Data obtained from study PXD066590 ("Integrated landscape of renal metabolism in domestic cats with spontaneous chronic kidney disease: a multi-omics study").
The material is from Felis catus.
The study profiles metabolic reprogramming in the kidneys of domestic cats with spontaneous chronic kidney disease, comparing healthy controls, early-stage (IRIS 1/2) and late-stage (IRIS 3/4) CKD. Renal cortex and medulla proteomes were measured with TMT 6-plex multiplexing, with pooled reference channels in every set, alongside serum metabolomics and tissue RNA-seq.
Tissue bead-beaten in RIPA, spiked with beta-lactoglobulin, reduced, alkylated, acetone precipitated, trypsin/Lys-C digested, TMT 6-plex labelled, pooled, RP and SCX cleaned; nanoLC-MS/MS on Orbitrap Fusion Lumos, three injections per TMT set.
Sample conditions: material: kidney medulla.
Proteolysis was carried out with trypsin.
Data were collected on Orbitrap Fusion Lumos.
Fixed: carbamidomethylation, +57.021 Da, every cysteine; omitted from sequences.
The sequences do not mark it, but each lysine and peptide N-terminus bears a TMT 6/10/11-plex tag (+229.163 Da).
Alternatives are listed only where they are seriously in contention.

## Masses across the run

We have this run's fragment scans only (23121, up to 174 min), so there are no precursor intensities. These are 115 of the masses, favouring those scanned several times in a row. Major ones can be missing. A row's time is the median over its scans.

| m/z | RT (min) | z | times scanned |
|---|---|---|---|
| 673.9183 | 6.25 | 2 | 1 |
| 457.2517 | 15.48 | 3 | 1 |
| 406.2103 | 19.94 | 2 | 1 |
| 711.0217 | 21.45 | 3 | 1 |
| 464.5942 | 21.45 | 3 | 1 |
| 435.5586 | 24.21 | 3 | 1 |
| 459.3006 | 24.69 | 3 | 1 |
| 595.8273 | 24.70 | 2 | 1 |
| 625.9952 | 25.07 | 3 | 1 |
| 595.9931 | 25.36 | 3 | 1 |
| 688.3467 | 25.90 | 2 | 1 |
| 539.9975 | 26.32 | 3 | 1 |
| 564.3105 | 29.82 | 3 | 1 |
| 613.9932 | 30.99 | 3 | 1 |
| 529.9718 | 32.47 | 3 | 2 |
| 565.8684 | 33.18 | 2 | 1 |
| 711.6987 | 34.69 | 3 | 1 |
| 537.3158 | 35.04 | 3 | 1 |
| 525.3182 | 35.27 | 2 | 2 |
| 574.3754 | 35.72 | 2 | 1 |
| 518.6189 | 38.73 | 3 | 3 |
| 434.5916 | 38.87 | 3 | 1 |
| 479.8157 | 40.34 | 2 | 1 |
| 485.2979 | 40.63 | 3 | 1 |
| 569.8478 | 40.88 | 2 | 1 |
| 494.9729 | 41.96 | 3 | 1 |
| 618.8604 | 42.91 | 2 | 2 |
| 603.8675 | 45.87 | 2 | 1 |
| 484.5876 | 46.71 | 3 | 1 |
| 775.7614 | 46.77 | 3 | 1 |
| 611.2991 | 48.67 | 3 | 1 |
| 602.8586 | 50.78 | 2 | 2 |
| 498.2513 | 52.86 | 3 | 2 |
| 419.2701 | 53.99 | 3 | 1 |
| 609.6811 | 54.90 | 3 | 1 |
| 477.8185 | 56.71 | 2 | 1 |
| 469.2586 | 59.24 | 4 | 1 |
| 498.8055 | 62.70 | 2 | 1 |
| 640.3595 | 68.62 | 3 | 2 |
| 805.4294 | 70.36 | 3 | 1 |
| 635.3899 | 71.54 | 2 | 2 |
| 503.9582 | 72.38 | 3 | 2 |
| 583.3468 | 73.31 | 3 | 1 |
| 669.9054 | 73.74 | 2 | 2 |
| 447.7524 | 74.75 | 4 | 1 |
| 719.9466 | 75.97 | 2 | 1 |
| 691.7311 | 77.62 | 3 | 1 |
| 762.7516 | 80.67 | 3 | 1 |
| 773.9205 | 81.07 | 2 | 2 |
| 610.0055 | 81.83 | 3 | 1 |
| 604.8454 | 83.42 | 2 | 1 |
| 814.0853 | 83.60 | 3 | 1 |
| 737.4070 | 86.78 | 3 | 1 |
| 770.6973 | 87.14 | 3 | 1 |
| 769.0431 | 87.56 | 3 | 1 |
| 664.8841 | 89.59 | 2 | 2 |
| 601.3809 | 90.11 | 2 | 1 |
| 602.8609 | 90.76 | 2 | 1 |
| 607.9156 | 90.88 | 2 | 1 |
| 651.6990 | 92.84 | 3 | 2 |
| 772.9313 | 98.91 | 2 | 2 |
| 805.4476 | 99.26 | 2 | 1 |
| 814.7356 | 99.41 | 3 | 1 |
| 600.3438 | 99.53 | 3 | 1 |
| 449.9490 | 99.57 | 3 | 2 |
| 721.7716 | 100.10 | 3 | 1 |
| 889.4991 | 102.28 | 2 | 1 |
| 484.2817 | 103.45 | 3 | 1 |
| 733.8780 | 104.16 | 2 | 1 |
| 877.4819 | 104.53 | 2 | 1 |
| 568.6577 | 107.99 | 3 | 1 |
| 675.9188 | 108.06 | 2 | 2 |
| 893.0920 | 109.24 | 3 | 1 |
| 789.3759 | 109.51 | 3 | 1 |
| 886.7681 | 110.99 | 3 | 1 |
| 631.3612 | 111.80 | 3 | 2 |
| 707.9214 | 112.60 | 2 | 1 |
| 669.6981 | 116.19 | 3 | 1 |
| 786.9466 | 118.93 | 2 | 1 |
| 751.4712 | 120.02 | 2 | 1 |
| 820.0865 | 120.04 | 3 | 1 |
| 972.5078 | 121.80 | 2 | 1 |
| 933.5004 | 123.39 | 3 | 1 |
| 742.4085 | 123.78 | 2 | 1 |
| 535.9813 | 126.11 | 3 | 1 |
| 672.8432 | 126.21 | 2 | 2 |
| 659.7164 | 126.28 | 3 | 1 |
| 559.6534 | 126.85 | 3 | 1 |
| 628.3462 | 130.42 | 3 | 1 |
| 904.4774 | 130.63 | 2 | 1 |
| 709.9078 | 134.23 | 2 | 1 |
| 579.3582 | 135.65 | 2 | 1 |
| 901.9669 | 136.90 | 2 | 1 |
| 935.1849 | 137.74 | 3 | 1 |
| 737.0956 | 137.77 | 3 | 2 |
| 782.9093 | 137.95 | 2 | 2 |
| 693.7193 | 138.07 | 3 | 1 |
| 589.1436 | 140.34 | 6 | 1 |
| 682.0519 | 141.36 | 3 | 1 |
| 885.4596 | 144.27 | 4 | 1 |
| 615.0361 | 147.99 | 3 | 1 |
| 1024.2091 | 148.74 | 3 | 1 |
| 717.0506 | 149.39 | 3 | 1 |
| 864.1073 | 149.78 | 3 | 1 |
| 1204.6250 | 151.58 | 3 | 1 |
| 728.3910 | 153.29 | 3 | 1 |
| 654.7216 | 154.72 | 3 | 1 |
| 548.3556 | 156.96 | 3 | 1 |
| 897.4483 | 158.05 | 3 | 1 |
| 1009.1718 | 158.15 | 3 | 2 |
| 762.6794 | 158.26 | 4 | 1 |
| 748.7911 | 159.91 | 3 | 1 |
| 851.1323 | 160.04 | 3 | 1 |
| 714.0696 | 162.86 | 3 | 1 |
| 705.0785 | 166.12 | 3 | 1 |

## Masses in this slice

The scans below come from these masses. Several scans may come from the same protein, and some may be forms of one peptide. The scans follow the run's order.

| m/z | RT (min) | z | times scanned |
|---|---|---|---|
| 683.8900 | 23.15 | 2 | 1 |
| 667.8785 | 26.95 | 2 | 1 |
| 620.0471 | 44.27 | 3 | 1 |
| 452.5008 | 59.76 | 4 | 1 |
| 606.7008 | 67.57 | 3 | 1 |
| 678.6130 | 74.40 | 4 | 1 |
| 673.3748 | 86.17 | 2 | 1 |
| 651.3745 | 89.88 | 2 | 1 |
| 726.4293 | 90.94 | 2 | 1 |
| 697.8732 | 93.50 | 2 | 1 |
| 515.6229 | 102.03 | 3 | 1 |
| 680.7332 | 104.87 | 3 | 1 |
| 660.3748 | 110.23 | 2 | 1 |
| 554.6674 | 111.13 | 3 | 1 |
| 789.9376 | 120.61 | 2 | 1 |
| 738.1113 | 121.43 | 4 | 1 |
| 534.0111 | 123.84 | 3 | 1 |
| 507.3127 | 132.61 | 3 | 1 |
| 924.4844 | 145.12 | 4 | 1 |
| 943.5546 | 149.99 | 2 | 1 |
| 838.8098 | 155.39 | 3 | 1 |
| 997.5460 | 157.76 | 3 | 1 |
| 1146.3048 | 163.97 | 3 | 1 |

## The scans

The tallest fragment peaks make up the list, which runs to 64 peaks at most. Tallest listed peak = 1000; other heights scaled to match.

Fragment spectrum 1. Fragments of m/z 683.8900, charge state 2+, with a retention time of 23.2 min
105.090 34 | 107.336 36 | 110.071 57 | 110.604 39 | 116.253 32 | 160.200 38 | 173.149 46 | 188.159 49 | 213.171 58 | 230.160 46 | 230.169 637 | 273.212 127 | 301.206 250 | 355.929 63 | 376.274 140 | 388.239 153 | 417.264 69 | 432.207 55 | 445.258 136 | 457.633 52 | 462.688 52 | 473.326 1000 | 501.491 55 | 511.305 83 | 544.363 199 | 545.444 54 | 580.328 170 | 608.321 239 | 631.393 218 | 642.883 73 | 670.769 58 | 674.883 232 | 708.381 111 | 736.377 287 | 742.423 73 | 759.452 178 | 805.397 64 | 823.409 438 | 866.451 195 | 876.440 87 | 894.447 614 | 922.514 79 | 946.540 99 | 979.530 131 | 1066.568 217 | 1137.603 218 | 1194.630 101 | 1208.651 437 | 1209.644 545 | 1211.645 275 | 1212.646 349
Proposed peptide: ASGYQSAPK (0.99)
From: PWWP domain-containing protein (HDGF, A0ABI7X3L9)
Labelled peaks: 473.326 -> y2, 230.169 -> cleaved tag, 894.447 -> b7, 823.409 -> b6, 736.377 -> b5, 301.206 -> b1, 608.321 -> b4, 674.883 -> precursor-H2O^2+, 631.393 -> y4, 1066.568 -> y8, 544.363 -> y3, 866.451 -> a7, 759.452 -> y5, 580.328 -> a4, 388.239 -> b2, 376.274 -> y1, 445.258 -> b3, 979.530 -> y7, 273.212 -> a1, 708.381 -> a5, 876.440 -> b7-H2O, 922.514 -> y6, 742.423 -> y5-NH3, 417.264 -> a3, 805.397 -> b6-H2O

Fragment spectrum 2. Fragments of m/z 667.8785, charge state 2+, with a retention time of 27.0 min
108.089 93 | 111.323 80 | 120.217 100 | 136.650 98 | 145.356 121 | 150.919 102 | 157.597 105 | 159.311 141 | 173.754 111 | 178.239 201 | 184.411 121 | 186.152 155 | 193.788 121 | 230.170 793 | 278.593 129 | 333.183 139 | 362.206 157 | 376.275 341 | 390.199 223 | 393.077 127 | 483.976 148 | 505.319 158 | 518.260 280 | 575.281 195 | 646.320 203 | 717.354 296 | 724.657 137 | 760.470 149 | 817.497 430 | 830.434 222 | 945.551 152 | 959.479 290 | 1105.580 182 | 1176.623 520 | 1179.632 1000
Proposed peptide: CQGAALEK (0.99)
From: Malate dehydrogenase, cytoplasmic (MDH1, Q7YRU4)
Labelled peaks: 230.170 -> cleaved tag, 817.497 -> y6, 376.275 -> y1, 717.354 -> b5, 959.479 -> b7, 518.260 -> b2, 390.199 -> b1, 830.434 -> b6, 646.320 -> b4, 575.281 -> b3, 505.319 -> y2, 362.206 -> a1, 945.551 -> y7, 760.470 -> y5

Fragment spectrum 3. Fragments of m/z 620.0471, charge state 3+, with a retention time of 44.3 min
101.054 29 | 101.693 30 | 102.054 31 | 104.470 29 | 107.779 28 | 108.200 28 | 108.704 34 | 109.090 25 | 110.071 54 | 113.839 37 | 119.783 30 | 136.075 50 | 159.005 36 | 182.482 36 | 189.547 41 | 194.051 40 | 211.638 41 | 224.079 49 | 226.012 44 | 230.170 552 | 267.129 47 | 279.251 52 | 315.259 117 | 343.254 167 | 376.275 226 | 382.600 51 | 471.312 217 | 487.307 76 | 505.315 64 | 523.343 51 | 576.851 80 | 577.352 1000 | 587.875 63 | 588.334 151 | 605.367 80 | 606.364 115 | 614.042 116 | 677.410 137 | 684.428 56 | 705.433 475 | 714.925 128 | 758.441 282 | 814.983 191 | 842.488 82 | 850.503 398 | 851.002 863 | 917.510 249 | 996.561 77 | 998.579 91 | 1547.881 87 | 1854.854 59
Proposed peptide: LSGPKPDVTEK (0.99)
From: PH domain-containing protein (AFAP1L2, A0ABI7W349)
Labelled peaks: 577.352 -> b7^2+, 230.170 -> cleaved tag, 705.433 -> y4, 758.441 -> y10^2+, 917.510 -> y6, 376.275 -> y1, 471.312 -> b5^2+, 343.254 -> b1, 677.410 -> b9^2+, 714.925 -> y9^2+, 315.259 -> a1, 614.042 -> precursor-H2O^3+, 606.364 -> y3, 487.307 -> b3, 505.315 -> y2, 102.054 -> immonium E

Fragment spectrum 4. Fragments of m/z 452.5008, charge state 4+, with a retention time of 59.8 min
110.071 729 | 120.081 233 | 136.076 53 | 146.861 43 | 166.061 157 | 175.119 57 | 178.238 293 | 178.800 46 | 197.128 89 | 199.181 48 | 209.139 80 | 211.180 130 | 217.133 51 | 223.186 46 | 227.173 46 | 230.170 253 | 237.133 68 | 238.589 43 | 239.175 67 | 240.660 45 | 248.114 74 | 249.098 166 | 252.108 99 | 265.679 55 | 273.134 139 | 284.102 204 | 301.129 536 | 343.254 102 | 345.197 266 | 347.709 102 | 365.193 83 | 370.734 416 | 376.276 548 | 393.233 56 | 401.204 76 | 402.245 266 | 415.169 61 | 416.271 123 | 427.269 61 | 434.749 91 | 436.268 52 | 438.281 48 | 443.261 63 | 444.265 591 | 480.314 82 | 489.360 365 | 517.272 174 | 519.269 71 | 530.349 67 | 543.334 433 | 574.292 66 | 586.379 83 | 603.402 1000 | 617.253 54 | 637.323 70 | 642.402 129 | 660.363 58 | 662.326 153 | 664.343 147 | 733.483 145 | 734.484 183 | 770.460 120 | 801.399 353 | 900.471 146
Proposed peptide: DVVVQHVHFDGLGR (0.99)
From: POTRA domain-containing protein (SAMM50, A0ABI7YF38)
Labelled peaks: 110.071 -> immonium H, 444.265 -> b2, 543.334 -> b3, 801.399 -> y7, 402.245 -> y4, 345.197 -> b1, 230.170 -> cleaved tag, 120.081 -> immonium F, 517.272 -> y5, 664.343 -> y6, 900.471 -> y8, 642.402 -> b4, 416.271 -> a2, 770.460 -> b5, 365.193 -> internal VQH, 401.204 -> y7^2+, 519.269 -> y9^2+, 574.292 -> y10-H2O^2+, 175.119 -> y1

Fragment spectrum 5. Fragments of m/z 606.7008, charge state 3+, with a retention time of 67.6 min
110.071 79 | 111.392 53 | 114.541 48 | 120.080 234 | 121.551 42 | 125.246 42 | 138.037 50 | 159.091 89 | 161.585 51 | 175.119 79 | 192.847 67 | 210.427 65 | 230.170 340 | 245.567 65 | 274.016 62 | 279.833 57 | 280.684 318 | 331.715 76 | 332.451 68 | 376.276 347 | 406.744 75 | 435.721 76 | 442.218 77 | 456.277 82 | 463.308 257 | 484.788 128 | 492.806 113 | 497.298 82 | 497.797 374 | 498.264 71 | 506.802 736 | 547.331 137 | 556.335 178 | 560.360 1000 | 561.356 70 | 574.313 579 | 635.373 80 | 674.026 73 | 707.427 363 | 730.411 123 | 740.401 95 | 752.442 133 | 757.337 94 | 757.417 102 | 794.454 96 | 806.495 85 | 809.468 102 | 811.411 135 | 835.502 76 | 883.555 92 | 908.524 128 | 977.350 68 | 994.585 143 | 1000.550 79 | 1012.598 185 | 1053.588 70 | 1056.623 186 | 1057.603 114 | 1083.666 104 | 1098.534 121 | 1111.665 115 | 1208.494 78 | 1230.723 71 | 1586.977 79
Proposed peptide: RVEPTVTVFPSK (0.99)
From: MHC class II antigen beta chain (Feca-DRB, C6ZK77)
Labelled peaks: 560.360 -> y3, 506.802 -> b7^2+, 497.797 -> b7-H2O^2+, 707.427 -> y4, 376.276 -> y1, 230.170 -> cleaved tag, 280.684 -> y3^2+, 463.308 -> y2, 120.080 -> immonium F, 1012.598 -> b7, 556.335 -> b8^2+, 994.585 -> b7-H2O, 547.331 -> b8-H2O^2+, 1111.665 -> b8, 1083.666 -> a8, 806.495 -> y5, 456.277 -> b6^2+, 406.744 -> b5^2+

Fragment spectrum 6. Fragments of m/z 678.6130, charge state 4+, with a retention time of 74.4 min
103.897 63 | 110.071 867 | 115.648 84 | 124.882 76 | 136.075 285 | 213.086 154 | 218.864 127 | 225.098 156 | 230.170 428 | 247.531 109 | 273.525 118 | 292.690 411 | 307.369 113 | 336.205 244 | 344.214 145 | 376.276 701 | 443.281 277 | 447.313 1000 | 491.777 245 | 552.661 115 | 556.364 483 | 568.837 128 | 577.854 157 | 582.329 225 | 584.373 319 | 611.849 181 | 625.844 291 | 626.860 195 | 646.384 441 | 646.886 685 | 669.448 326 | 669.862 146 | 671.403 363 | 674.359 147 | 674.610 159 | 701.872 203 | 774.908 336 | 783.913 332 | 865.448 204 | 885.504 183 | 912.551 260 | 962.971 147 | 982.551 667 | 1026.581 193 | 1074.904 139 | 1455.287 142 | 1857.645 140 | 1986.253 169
Proposed peptide: NVIIWGNHSSTQYPDVSHAK (0.99)
From: Malate dehydrogenase, cytoplasmic (MDH1, Q7YRU4)
Labelled peaks: 447.313 -> y2, 110.071 -> immonium H, 376.276 -> y1, 982.551 -> y7, 556.364 -> b3, 230.170 -> cleaved tag, 292.690 -> y3^2+, 671.403 -> y4, 783.913 -> b12^2+, 669.448 -> b4, 584.373 -> y3, 625.844 -> b9^2+, 136.075 -> immonium Y, 443.281 -> b2, 912.551 -> b6, 491.777 -> y7^2+, 336.205 -> y4^2+, 582.329 -> b8^2+, 865.448 -> b13^2+, 885.504 -> y6, 674.610 -> precursor-NH3^4+ isotope, 225.098 -> internal HS, 213.086 -> internal PD, 674.359 -> precursor-NH3^4+, 962.971 -> b15-NH3^2+, 344.214 -> b1

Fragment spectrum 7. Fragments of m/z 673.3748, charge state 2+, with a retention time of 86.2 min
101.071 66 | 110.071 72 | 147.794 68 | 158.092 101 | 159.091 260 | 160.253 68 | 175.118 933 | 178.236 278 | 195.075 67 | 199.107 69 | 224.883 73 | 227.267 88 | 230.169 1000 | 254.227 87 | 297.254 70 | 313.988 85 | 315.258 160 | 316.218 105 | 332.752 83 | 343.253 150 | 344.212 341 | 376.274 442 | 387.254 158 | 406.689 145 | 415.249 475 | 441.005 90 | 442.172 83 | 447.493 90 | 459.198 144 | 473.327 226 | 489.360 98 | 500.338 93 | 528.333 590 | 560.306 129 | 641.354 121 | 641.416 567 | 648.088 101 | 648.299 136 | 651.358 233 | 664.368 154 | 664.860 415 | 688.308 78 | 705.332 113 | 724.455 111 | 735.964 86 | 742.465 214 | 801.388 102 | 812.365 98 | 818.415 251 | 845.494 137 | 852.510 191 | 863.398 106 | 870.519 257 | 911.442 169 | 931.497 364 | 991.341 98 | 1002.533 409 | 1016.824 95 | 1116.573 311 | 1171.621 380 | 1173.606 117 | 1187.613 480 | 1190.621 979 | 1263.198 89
Proposed peptide: NAILTQWDR (0.99)
From: Flavin-containing monooxygenase (LOC101086441, A0ABI7WA93)
Labelled peaks: 230.169 -> cleaved tag, 175.118 -> y1, 528.333 -> b3, 641.416 -> b4, 415.249 -> b2, 664.860 -> precursor-NH3^2+, 1002.533 -> y8, 1171.621 -> b8, 931.497 -> y7, 344.212 -> b1, 159.091 -> immonium W, 870.519 -> b6, 818.415 -> y6, 742.465 -> b5, 852.510 -> b6-H2O, 387.254 -> a2, 664.368 -> precursor-H2O^2+, 459.198 -> y3-NH3, 705.332 -> y5, 724.455 -> b5-H2O, 316.218 -> a1, 801.388 -> y6-NH3, 158.092 -> y1-NH3, 500.338 -> a3, 688.308 -> y5-NH3, 101.071 -> immonium Q

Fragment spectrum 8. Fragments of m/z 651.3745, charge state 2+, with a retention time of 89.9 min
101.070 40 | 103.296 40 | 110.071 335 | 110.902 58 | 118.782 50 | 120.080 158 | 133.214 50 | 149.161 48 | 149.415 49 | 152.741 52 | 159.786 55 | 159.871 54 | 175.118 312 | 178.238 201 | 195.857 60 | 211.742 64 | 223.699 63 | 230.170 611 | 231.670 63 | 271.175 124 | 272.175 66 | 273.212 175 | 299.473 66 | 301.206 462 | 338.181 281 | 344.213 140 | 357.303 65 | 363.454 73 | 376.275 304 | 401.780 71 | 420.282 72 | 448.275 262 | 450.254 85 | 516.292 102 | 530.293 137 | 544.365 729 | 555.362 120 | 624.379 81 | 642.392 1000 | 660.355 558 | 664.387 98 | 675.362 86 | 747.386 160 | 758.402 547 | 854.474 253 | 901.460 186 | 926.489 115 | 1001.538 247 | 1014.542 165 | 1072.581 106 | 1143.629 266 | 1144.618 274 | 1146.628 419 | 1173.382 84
Proposed peptide: AFPDSPGLIR (0.99)
From: Sepiapterin reductase (SPR, A0ABI7XKL8)
Labelled peaks: 642.392 -> y6, 230.170 -> cleaved tag, 660.355 -> b4, 301.206 -> b1, 175.118 -> y1, 448.275 -> b2, 854.474 -> y8, 1001.538 -> y9, 901.460 -> b7, 273.212 -> a1, 1014.542 -> b8, 747.386 -> b5, 120.080 -> immonium F, 271.175 -> y2-NH3, 555.362 -> y5, 624.379 -> y6-H2O, 420.282 -> a2

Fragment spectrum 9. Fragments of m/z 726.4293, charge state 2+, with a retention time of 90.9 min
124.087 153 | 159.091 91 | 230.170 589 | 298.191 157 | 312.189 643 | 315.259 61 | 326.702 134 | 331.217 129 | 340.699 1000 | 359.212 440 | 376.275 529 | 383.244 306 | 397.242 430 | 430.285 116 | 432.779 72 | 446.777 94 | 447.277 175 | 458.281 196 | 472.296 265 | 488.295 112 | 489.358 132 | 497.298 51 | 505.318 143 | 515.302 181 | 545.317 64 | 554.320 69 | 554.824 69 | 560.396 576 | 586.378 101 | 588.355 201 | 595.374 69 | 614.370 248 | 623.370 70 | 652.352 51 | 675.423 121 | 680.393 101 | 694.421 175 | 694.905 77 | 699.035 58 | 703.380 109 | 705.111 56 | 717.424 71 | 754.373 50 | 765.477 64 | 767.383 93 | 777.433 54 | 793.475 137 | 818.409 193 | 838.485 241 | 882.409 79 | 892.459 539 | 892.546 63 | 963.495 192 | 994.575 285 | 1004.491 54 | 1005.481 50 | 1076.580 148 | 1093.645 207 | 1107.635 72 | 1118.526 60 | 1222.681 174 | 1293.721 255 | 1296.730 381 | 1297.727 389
Proposed peptide: EVGVYDALK (0.99)
From: Malate dehydrogenase, cytoplasmic (MDH1, Q7YRU4)
Labelled peaks: 230.170 -> cleaved tag, 560.396 -> y3, 892.459 -> b6, 376.275 -> y1, 359.212 -> b1, 994.575 -> y7, 614.370 -> b4, 838.485 -> y5, 1093.645 -> y8, 458.281 -> b2, 963.495 -> b7, 515.302 -> b3, 1076.580 -> b8, 489.358 -> y2, 331.217 -> a1, 675.423 -> y4, 430.285 -> a2, 586.378 -> a4, 717.424 -> precursor-H2O^2+, 777.433 -> b5

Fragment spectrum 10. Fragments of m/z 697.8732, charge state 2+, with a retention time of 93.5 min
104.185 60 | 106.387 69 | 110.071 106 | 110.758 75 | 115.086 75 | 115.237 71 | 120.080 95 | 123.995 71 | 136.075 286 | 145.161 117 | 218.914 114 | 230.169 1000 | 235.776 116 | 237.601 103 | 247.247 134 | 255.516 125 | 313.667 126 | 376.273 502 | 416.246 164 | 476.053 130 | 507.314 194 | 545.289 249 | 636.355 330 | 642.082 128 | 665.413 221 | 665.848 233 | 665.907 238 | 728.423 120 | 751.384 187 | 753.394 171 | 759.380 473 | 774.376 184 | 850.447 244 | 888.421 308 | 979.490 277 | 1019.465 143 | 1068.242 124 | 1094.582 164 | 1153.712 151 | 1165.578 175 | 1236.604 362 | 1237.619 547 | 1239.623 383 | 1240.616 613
Proposed peptide: WEVDEMK (0.99)
From: Calnexin (CANX, A0ABI7ZKC6)
Labelled peaks: 230.169 -> cleaved tag, 376.273 -> y1, 759.380 -> b4, 636.355 -> y3, 888.421 -> b5, 979.490 -> y6, 545.289 -> b2, 850.447 -> y5, 507.314 -> y2, 751.384 -> y4, 416.246 -> b1, 1019.465 -> b6

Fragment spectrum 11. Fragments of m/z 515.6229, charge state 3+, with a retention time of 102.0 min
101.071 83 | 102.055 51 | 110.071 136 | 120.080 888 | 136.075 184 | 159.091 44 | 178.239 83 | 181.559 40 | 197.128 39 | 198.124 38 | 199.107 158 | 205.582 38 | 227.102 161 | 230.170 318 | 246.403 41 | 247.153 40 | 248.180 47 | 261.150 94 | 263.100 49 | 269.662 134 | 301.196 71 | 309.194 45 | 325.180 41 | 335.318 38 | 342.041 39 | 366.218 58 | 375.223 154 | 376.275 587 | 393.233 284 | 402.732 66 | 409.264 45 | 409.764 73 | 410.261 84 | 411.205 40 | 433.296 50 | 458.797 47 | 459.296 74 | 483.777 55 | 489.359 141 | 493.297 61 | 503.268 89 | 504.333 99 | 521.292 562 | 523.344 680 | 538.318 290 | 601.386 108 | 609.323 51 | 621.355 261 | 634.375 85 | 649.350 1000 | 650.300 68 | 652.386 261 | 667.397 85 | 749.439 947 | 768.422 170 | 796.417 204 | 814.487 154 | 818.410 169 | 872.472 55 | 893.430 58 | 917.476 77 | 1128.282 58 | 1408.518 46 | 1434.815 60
Proposed peptide: YQQFPEFK (0.99)
From: Cytochrome c oxidase assembly homolog COX15 (COX15, A0ABI7YH45)
Labelled peaks: 649.350 -> b3, 749.439 -> y4, 120.080 -> immonium F, 523.344 -> y2, 376.275 -> y1, 521.292 -> b2, 230.170 -> cleaved tag, 393.233 -> b1, 621.355 -> a3, 652.386 -> y3, 796.417 -> b4, 136.075 -> immonium Y, 768.422 -> a4, 227.102 -> internal PE, 199.107 -> internal PE-CO, 375.223 -> y4^2+, 634.375 -> y3-H2O, 101.071 -> immonium Q, 493.297 -> a2, 366.218 -> y4-H2O^2+, 102.055 -> immonium E

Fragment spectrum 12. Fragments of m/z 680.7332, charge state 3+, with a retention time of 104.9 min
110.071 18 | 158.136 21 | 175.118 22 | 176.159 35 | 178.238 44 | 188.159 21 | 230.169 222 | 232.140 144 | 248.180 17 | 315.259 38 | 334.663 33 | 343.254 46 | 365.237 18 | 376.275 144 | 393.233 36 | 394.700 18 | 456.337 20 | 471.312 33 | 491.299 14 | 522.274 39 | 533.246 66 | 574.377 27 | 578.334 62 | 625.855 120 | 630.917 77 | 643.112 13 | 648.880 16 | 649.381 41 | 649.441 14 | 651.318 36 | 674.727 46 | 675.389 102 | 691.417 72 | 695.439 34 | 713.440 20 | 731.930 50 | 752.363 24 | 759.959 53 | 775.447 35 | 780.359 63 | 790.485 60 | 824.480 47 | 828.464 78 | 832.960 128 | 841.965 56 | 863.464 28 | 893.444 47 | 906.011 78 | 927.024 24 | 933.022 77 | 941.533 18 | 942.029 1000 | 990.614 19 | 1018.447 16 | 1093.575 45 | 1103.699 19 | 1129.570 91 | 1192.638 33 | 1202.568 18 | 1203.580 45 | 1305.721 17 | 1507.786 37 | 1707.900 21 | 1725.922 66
Proposed peptide: YEEEIKVLSDK (0.99)
From: Tropomyosin 1 (TPM1, A0ABI7YWB5)
Labelled peaks: 230.169 -> cleaved tag, 376.275 -> y1, 832.960 -> b10^2+, 625.855 -> b6^2+, 675.389 -> b7^2+, 630.917 -> y7^2+, 691.417 -> y4, 780.359 -> b4, 578.334 -> y3, 790.485 -> y5, 759.959 -> y9^2+, 731.930 -> b8^2+, 893.444 -> b5, 824.480 -> y10^2+, 674.727 -> precursor-H2O^3+, 522.274 -> b2, 393.233 -> b1, 651.318 -> b3, 775.447 -> b9^2+, 695.439 -> y8^2+, 574.377 -> y6^2+, 752.363 -> a4, 365.237 -> a1, 491.299 -> y2

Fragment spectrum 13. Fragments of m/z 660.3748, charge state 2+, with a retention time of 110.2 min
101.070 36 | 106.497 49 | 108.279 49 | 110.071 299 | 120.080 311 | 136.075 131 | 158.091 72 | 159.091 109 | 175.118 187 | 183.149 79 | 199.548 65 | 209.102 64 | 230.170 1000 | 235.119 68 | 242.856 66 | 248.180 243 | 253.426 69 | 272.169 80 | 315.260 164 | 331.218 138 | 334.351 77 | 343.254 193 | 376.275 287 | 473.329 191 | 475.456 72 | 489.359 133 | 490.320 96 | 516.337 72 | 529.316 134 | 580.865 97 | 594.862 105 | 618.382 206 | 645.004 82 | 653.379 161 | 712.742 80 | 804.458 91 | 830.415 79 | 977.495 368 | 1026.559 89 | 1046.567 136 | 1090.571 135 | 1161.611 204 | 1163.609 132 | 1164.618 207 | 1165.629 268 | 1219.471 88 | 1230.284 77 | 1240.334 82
Proposed peptide: IFQWQNVR (0.99)
From: Pregnancy zone protein-like (PZP, A0ABI7YCX2)
Labelled peaks: 230.170 -> cleaved tag, 977.495 -> y7, 120.080 -> immonium F, 618.382 -> b3, 343.254 -> b1, 175.118 -> y1, 315.260 -> a1, 1046.567 -> b6, 159.091 -> immonium W, 490.320 -> b2, 804.458 -> b4, 830.415 -> y6, 158.091 -> y1-NH3, 101.070 -> immonium Q

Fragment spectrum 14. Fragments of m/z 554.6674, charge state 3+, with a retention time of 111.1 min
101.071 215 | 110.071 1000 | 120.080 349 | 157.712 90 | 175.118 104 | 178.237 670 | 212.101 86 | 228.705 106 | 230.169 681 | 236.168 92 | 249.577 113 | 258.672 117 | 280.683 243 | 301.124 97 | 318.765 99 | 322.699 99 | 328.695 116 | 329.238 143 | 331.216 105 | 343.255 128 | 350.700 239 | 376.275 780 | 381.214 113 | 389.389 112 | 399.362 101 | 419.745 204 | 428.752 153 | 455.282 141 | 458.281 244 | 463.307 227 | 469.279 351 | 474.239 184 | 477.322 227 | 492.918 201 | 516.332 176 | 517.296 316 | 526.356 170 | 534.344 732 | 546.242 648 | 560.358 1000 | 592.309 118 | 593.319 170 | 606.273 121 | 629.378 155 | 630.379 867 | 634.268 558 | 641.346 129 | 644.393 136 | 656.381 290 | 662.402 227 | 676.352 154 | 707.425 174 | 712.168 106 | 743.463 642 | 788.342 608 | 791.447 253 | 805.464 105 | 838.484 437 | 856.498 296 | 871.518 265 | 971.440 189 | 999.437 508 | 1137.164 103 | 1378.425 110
Against scan 5, this peptide measures about 156.10 Da lighter. The peaks in common include that scan's y1, y2, y3, y3^2+ and y4. Moved by the same mass: that scan's b7 to 856.498 (b6 here).
Proposed peptide: VEPTVTVFPSK (0.99)
From: MHC class II antigen beta chain (Feca-DRB, C6ZK77)
Labelled peaks: 560.358 -> y3, 376.275 -> y1, 230.169 -> cleaved tag, 838.484 -> b6-H2O, 120.080 -> immonium F, 856.498 -> b6, 656.381 -> b4, 458.281 -> b2, 280.683 -> y3^2+, 463.307 -> y2, 707.425 -> y4, 329.238 -> b1

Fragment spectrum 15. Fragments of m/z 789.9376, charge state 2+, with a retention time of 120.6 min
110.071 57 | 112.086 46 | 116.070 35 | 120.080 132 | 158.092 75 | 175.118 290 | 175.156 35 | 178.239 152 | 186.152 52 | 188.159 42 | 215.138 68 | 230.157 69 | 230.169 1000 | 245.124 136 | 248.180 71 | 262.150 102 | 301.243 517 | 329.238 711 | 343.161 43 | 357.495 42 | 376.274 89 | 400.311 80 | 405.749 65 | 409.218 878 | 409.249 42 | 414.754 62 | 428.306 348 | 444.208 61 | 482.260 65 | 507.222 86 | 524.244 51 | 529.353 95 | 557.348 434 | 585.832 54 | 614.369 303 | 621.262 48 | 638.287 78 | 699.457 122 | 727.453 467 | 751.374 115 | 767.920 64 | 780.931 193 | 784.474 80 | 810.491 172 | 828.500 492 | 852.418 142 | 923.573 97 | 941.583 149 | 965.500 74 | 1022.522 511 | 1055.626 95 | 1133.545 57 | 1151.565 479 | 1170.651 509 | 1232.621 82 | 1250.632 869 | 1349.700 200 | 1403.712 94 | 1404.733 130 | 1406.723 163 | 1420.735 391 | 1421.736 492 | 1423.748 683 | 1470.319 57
Proposed peptide: VVEGLTINDFSR (0.99)
From: Malate dehydrogenase, cytoplasmic (MDH1, Q7YRU4)
Labelled peaks: 230.169 -> cleaved tag, 409.218 -> y3, 1250.632 -> y11, 329.238 -> b1, 301.243 -> a1, 1022.522 -> y9, 1170.651 -> b9, 828.500 -> b6, 1151.565 -> y10, 727.453 -> b5, 557.348 -> b3, 428.306 -> b2, 614.369 -> b4, 175.118 -> y1, 780.931 -> precursor-H2O^2+, 810.491 -> b6-H2O, 941.583 -> b7, 852.418 -> y7, 245.124 -> y2-NH3, 120.080 -> immonium F, 699.457 -> a5, 751.374 -> y6, 262.150 -> y2, 923.573 -> b7-H2O, 1055.626 -> b8, 529.353 -> a3, 507.222 -> y4-NH3, 1232.621 -> y11-H2O, 400.311 -> a2, 638.287 -> y5, 158.092 -> y1-NH3, 965.500 -> y8, 215.138 -> internal LT, 444.208 -> internal TIND, 1133.545 -> y10-H2O, 524.244 -> y4, 621.262 -> y5-NH3, 112.086 -> immonium R-NH3, 343.161 -> internal IND

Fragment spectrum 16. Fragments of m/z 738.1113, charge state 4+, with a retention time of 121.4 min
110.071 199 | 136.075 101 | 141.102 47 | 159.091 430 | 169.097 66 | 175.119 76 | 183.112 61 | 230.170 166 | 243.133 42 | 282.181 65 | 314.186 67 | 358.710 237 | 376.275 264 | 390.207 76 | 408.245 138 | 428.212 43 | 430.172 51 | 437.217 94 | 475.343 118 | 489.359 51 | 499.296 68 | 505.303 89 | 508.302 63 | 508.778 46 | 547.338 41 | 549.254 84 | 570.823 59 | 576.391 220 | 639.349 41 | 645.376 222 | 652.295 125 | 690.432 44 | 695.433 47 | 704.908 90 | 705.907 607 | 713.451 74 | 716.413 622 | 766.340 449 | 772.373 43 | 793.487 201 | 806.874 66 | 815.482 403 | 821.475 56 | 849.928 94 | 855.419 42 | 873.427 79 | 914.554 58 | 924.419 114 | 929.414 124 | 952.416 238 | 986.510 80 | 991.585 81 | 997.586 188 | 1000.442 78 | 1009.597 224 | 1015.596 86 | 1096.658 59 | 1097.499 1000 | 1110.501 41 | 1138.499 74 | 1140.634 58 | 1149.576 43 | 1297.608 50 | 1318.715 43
Proposed peptide: CFDNWWLEEYHMPAQHTVK (0.99)
From: Pregnancy zone protein-like (PZP, A0ABI7YCX2)
Labelled peaks: 766.340 -> b4, 159.091 -> immonium W, 376.275 -> y1, 952.416 -> b5, 1009.597 -> y7, 576.391 -> y3, 110.071 -> immonium H, 230.170 -> cleaved tag, 652.295 -> b3, 475.343 -> y2, 924.419 -> a5, 136.075 -> immonium Y, 849.928 -> y12^2+, 505.303 -> y7^2+, 991.585 -> y7-H2O, 713.451 -> y4, 1138.499 -> b6, 570.823 -> y8^2+, 1140.634 -> y8, 430.172 -> internal EYH, 695.433 -> y4-H2O, 1149.576 -> y16^2+, 1110.501 -> a6, 639.349 -> y9^2+
Another precursor seems to contribute: TVTNAVVTVPAYFNDSQR (3+, m/z 737.72): 175.119 -> y1, 390.207 -> y3, 645.376 -> b4, 716.413 -> b5, 815.482 -> b6, 914.554 -> b7, 929.414 -> y7, 1000.442 -> y8, 1015.596 -> b8, 1097.499 -> y9, 1297.608 -> y11

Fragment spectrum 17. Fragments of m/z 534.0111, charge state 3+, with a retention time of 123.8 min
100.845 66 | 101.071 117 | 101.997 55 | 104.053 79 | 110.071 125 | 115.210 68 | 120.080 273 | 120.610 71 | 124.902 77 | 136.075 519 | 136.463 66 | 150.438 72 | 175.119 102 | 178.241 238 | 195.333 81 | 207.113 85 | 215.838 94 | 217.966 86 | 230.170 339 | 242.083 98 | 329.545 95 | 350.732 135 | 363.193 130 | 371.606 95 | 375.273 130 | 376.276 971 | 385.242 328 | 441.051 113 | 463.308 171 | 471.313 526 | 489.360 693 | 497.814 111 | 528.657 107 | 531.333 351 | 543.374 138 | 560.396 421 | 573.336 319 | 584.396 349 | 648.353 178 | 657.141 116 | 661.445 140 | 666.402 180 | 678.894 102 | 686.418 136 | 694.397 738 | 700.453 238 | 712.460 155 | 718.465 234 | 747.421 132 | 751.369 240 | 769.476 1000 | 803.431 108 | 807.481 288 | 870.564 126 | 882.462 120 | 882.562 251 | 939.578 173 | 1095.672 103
Proposed peptide: LQIQGLGTALK (0.99)
From: ERO1-like protein alpha (ERO1A, A0ABI7WGJ7)
Labelled peaks: 769.476 -> b5, 376.276 -> y1, 489.360 -> y2, 471.313 -> b2, 560.396 -> y3, 584.396 -> b3, 230.170 -> cleaved tag, 882.562 -> b6, 700.453 -> y5-H2O, 718.465 -> y5, 939.578 -> b7, 712.460 -> b4, 661.445 -> y4, 543.374 -> y3-NH3, 350.732 -> y5-H2O^2+, 870.564 -> y7-H2O, 101.071 -> immonium Q

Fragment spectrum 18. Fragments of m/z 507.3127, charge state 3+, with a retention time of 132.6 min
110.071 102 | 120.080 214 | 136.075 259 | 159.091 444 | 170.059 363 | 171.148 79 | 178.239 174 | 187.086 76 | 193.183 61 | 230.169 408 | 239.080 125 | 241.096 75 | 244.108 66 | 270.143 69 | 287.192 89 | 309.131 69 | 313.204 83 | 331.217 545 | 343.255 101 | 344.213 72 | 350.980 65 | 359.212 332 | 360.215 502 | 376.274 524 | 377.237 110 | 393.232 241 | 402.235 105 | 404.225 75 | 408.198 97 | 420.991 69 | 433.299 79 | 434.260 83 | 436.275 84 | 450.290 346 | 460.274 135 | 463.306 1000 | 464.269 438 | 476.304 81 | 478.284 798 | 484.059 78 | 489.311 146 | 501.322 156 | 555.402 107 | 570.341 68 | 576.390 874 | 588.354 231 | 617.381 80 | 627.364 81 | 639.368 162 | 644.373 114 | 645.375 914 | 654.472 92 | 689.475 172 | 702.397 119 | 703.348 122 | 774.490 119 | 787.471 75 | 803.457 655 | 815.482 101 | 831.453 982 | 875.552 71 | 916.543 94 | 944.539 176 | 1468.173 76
Proposed peptide: GTLSGWILSK (0.99)
From: Calnexin (CANX, A0ABI7ZKC6)
Labelled peaks: 463.306 -> y2, 831.453 -> b6, 645.375 -> b5, 576.390 -> y3, 803.457 -> a6, 376.274 -> y1, 159.091 -> immonium W, 230.169 -> cleaved tag, 588.354 -> b4, 944.539 -> b7, 689.475 -> y4, 501.322 -> b3, 916.543 -> a7, 287.192 -> b1, 627.364 -> b5-H2O, 617.381 -> a5, 875.552 -> y5, 570.341 -> b4-H2O, 244.108 -> internal GW

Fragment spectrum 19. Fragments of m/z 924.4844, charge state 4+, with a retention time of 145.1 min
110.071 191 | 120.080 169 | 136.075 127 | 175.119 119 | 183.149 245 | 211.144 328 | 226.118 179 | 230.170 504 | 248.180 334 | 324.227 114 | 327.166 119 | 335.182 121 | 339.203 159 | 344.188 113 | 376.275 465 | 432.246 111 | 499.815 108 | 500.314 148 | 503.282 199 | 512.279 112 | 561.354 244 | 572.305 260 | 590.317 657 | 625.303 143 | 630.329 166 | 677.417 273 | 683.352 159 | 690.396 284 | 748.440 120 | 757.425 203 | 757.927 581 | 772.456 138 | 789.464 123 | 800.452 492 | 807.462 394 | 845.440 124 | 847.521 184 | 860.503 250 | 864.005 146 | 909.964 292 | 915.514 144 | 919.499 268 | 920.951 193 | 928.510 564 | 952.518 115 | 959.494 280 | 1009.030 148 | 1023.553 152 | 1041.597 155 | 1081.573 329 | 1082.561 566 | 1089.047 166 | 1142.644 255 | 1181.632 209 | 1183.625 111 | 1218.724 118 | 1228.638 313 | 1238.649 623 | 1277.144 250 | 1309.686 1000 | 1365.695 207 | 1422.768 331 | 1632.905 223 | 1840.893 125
Proposed peptide: AMASPIQITPQTSTVVFDNVHFEYVEGQK (0.99)
From: Iron-sulfur clusters transporter ABCB7, mitochondrial (ABCB7, A0ABI7VSJ8)
Labelled peaks: 590.317 -> b4, 928.510 -> b7, 230.170 -> cleaved tag, 800.452 -> b6, 376.275 -> y1, 1081.573 -> y7, 1228.638 -> y8, 690.396 -> y4, 572.305 -> b4-H2O, 1142.644 -> b9, 1277.144 -> y20^2+, 561.354 -> y3, 1365.695 -> y9, 503.282 -> b3, 920.951 -> y13^2+, 110.071 -> immonium H, 120.080 -> immonium F, 339.203 -> internal PIQ, 683.352 -> y9^2+, 1041.597 -> b8, 772.456 -> a6, 136.075 -> immonium Y, 1840.893 -> y13, 789.464 -> y5, 327.166 -> internal TPQ, 952.518 -> y6, 432.246 -> b2

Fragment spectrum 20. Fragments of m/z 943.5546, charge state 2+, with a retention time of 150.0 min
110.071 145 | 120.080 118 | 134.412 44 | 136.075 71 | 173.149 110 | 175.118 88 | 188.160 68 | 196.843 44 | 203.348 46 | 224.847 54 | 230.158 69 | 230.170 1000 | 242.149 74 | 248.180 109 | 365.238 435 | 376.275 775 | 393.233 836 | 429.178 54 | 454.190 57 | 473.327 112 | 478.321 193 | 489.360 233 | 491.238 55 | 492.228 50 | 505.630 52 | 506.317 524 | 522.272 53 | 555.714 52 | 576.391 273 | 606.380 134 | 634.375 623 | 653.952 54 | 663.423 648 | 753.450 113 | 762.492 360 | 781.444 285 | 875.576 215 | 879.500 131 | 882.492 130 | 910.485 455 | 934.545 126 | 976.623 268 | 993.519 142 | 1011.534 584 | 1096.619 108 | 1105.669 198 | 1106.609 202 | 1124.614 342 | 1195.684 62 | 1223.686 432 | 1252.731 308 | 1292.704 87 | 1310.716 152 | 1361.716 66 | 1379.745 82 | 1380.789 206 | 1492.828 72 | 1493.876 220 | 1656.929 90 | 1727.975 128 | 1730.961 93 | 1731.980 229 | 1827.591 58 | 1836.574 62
Proposed peptide: YIQFETLVSSIK (0.99)
From: Flavin-containing monooxygenase (LOC101086441, A0ABI7WA93)
Labelled peaks: 230.170 -> cleaved tag, 393.233 -> b1, 376.275 -> y1, 663.423 -> y4, 634.375 -> b3, 1011.534 -> b6, 506.317 -> b2, 910.485 -> b5, 365.238 -> a1, 1223.686 -> b8, 762.492 -> y5, 1124.614 -> b7, 1252.731 -> y9, 781.444 -> b4, 576.391 -> y3, 976.623 -> y7, 489.360 -> y2, 1493.876 -> y11, 875.576 -> y6, 1380.789 -> y10, 1106.609 -> b7-H2O, 1105.669 -> y8, 478.321 -> a2, 1310.716 -> b9, 993.519 -> b6-H2O, 606.380 -> a3, 882.492 -> a5, 934.545 -> precursor-H2O^2+, 120.080 -> immonium F, 753.450 -> a4, 1096.619 -> a7, 1292.704 -> b9-H2O, 1379.745 -> b10-H2O, 242.149 -> internal IQ, 1492.828 -> b11-H2O, 136.075 -> immonium Y, 1195.684 -> a8

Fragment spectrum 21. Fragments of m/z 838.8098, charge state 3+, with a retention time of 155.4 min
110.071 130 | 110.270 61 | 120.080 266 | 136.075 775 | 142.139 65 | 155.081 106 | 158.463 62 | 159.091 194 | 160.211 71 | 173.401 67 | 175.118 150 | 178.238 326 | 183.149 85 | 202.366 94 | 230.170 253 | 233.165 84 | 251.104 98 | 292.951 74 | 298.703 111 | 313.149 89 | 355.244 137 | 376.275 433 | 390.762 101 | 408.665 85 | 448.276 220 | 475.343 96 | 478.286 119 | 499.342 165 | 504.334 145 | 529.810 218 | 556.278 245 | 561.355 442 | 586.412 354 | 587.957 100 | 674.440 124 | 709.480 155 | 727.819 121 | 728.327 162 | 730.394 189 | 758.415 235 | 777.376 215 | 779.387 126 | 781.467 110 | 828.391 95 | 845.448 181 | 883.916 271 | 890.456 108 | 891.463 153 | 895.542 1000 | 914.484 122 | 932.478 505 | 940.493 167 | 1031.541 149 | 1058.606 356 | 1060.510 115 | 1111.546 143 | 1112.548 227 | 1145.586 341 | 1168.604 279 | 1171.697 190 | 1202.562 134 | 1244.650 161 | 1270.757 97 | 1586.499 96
Proposed peptide: VLGPLADYLVVNVSSPNTTGLR (0.99)
From: Dihydroorotate dehydrogenase (quinone), mitochondrial (DHODH, A0ABI7WE79)
Labelled peaks: 895.542 -> b7, 136.075 -> immonium Y, 932.478 -> y9, 1058.606 -> b8, 1145.586 -> y11, 230.170 -> cleaved tag, 758.415 -> y7, 1171.697 -> b9, 845.448 -> y8, 499.342 -> b3, 1244.650 -> y12, 709.480 -> b5, 175.118 -> y1, 1031.541 -> y10, 1270.757 -> b10, 313.149 -> internal PNT

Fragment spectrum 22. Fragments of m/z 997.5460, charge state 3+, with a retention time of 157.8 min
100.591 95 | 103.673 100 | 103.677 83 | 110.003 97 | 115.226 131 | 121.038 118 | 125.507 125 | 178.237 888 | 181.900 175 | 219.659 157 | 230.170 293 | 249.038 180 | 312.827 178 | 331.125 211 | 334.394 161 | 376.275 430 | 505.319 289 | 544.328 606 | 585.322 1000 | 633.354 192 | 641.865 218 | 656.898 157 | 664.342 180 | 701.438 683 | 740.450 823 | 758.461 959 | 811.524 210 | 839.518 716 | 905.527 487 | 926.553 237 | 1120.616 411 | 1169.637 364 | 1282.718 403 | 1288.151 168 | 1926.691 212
Proposed peptide: NLSPVVSNELLEQAFSQFGPVEK (0.99)
From: Paraspeckle component 1 (PSPC1, A0ABI7ZN31)
Labelled peaks: 758.461 -> y5, 740.450 -> b5, 839.518 -> b6, 701.438 -> y4, 544.328 -> b3, 905.527 -> y6, 376.275 -> y1, 1120.616 -> y8, 1282.718 -> b10, 1169.637 -> b9, 230.170 -> cleaved tag, 505.319 -> y2, 926.553 -> b7, 331.125 -> internal SNE, 811.524 -> a6

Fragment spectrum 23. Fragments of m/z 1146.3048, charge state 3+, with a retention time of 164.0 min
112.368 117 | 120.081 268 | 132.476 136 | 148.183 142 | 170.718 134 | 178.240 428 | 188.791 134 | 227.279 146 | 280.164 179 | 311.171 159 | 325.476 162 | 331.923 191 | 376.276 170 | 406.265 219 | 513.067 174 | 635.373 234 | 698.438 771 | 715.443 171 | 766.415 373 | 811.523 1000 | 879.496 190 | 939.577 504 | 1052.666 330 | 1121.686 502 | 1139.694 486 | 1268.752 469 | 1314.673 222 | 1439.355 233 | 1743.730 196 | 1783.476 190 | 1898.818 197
Proposed peptide: LQGGLIQLSFPLSVEPTLGTYNIMMQK (0.90)
From: Pregnancy zone protein-like (PZP, A0ABI7YCX2)
Labelled peaks: 811.523 -> b6, 698.438 -> b5, 939.577 -> b7, 1121.686 -> b9-H2O, 1139.694 -> b9, 1268.752 -> b10-H2O, 766.415 -> y4, 1052.666 -> b8, 120.081 -> immonium F, 635.373 -> y3, 1314.673 -> y9, 879.496 -> y5, 376.276 -> y1

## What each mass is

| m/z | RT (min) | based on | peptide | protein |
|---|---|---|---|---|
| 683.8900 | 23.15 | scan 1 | ASGYQSAPK | HDGF |
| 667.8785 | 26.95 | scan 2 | CQGAALEK | MDH1 |
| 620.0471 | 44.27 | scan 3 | LSGPKPDVTEK | AFAP1L2 |
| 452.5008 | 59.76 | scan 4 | DVVVQHVHFDGLGR | SAMM50 |
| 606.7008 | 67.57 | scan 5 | RVEPTVTVFPSK | Feca-DRB |
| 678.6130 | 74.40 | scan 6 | NVIIWGNHSSTQYPDVSHAK | MDH1 |
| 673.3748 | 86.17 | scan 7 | NAILTQWDR | Flavin-containing monooxygenase (A0ABI7WA93) |
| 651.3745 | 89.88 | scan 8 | AFPDSPGLIR | SPR |
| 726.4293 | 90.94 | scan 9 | EVGVYDALK | MDH1 |
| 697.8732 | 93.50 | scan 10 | WEVDEMK | CANX |
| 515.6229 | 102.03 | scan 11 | YQQFPEFK | COX15 |
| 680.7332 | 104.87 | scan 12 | YEEEIKVLSDK | TPM1 |
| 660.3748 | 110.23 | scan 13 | IFQWQNVR | PZP |
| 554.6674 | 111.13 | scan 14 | VEPTVTVFPSK | Feca-DRB |
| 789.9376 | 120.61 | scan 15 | VVEGLTINDFSR | MDH1 |
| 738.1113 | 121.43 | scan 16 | CFDNWWLEEYHMPAQHTVK | PZP |
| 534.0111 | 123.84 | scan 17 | LQIQGLGTALK | ERO1A |
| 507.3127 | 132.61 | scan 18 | GTLSGWILSK | CANX |
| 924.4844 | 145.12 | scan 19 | AMASPIQITPQTSTVVFDNVHFEYVEGQK | ABCB7 |
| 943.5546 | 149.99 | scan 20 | YIQFETLVSSIK | Flavin-containing monooxygenase (A0ABI7WA93) |
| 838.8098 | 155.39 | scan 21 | VLGPLADYLVVNVSSPNTTGLR | DHODH |
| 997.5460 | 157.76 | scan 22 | NLSPVVSNELLEQAFSQFGPVEK | PSPC1 |
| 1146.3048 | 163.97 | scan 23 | LQGGLIQLSFPLSVEPTLGTYNIMMQK | PZP |

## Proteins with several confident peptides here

- Scans 2, 6, 9 and 15: 4 peptides of Malate dehydrogenase, cytoplasmic (MDH1, Q7YRU4). These scans cover residues 111-118, 180-199, 206-214 and 299-310 of its 334 residues.
- Scans 5 and 14: 2 peptides of MHC class II antigen beta chain (Feca-DRB, C6ZK77). These scans cover residues 123-134 of its 266 residues.
- Scans 7 and 20: 2 peptides of Flavin-containing monooxygenase (LOC101086441, A0ABI7WA93). These scans cover residues 103-114 and 484-492 of its 532 residues.
- Scans 10 and 18: 2 peptides of Calnexin (CANX, A0ABI7ZKC6). These scans cover residues 79-88 and 105-111 of its 553 residues.
- Scans 13, 16 and 23: 3 peptides of Pregnancy zone protein-like (PZP, A0ABI7YCX2). These scans cover residues 172-206 and 429-447 of its 1485 residues.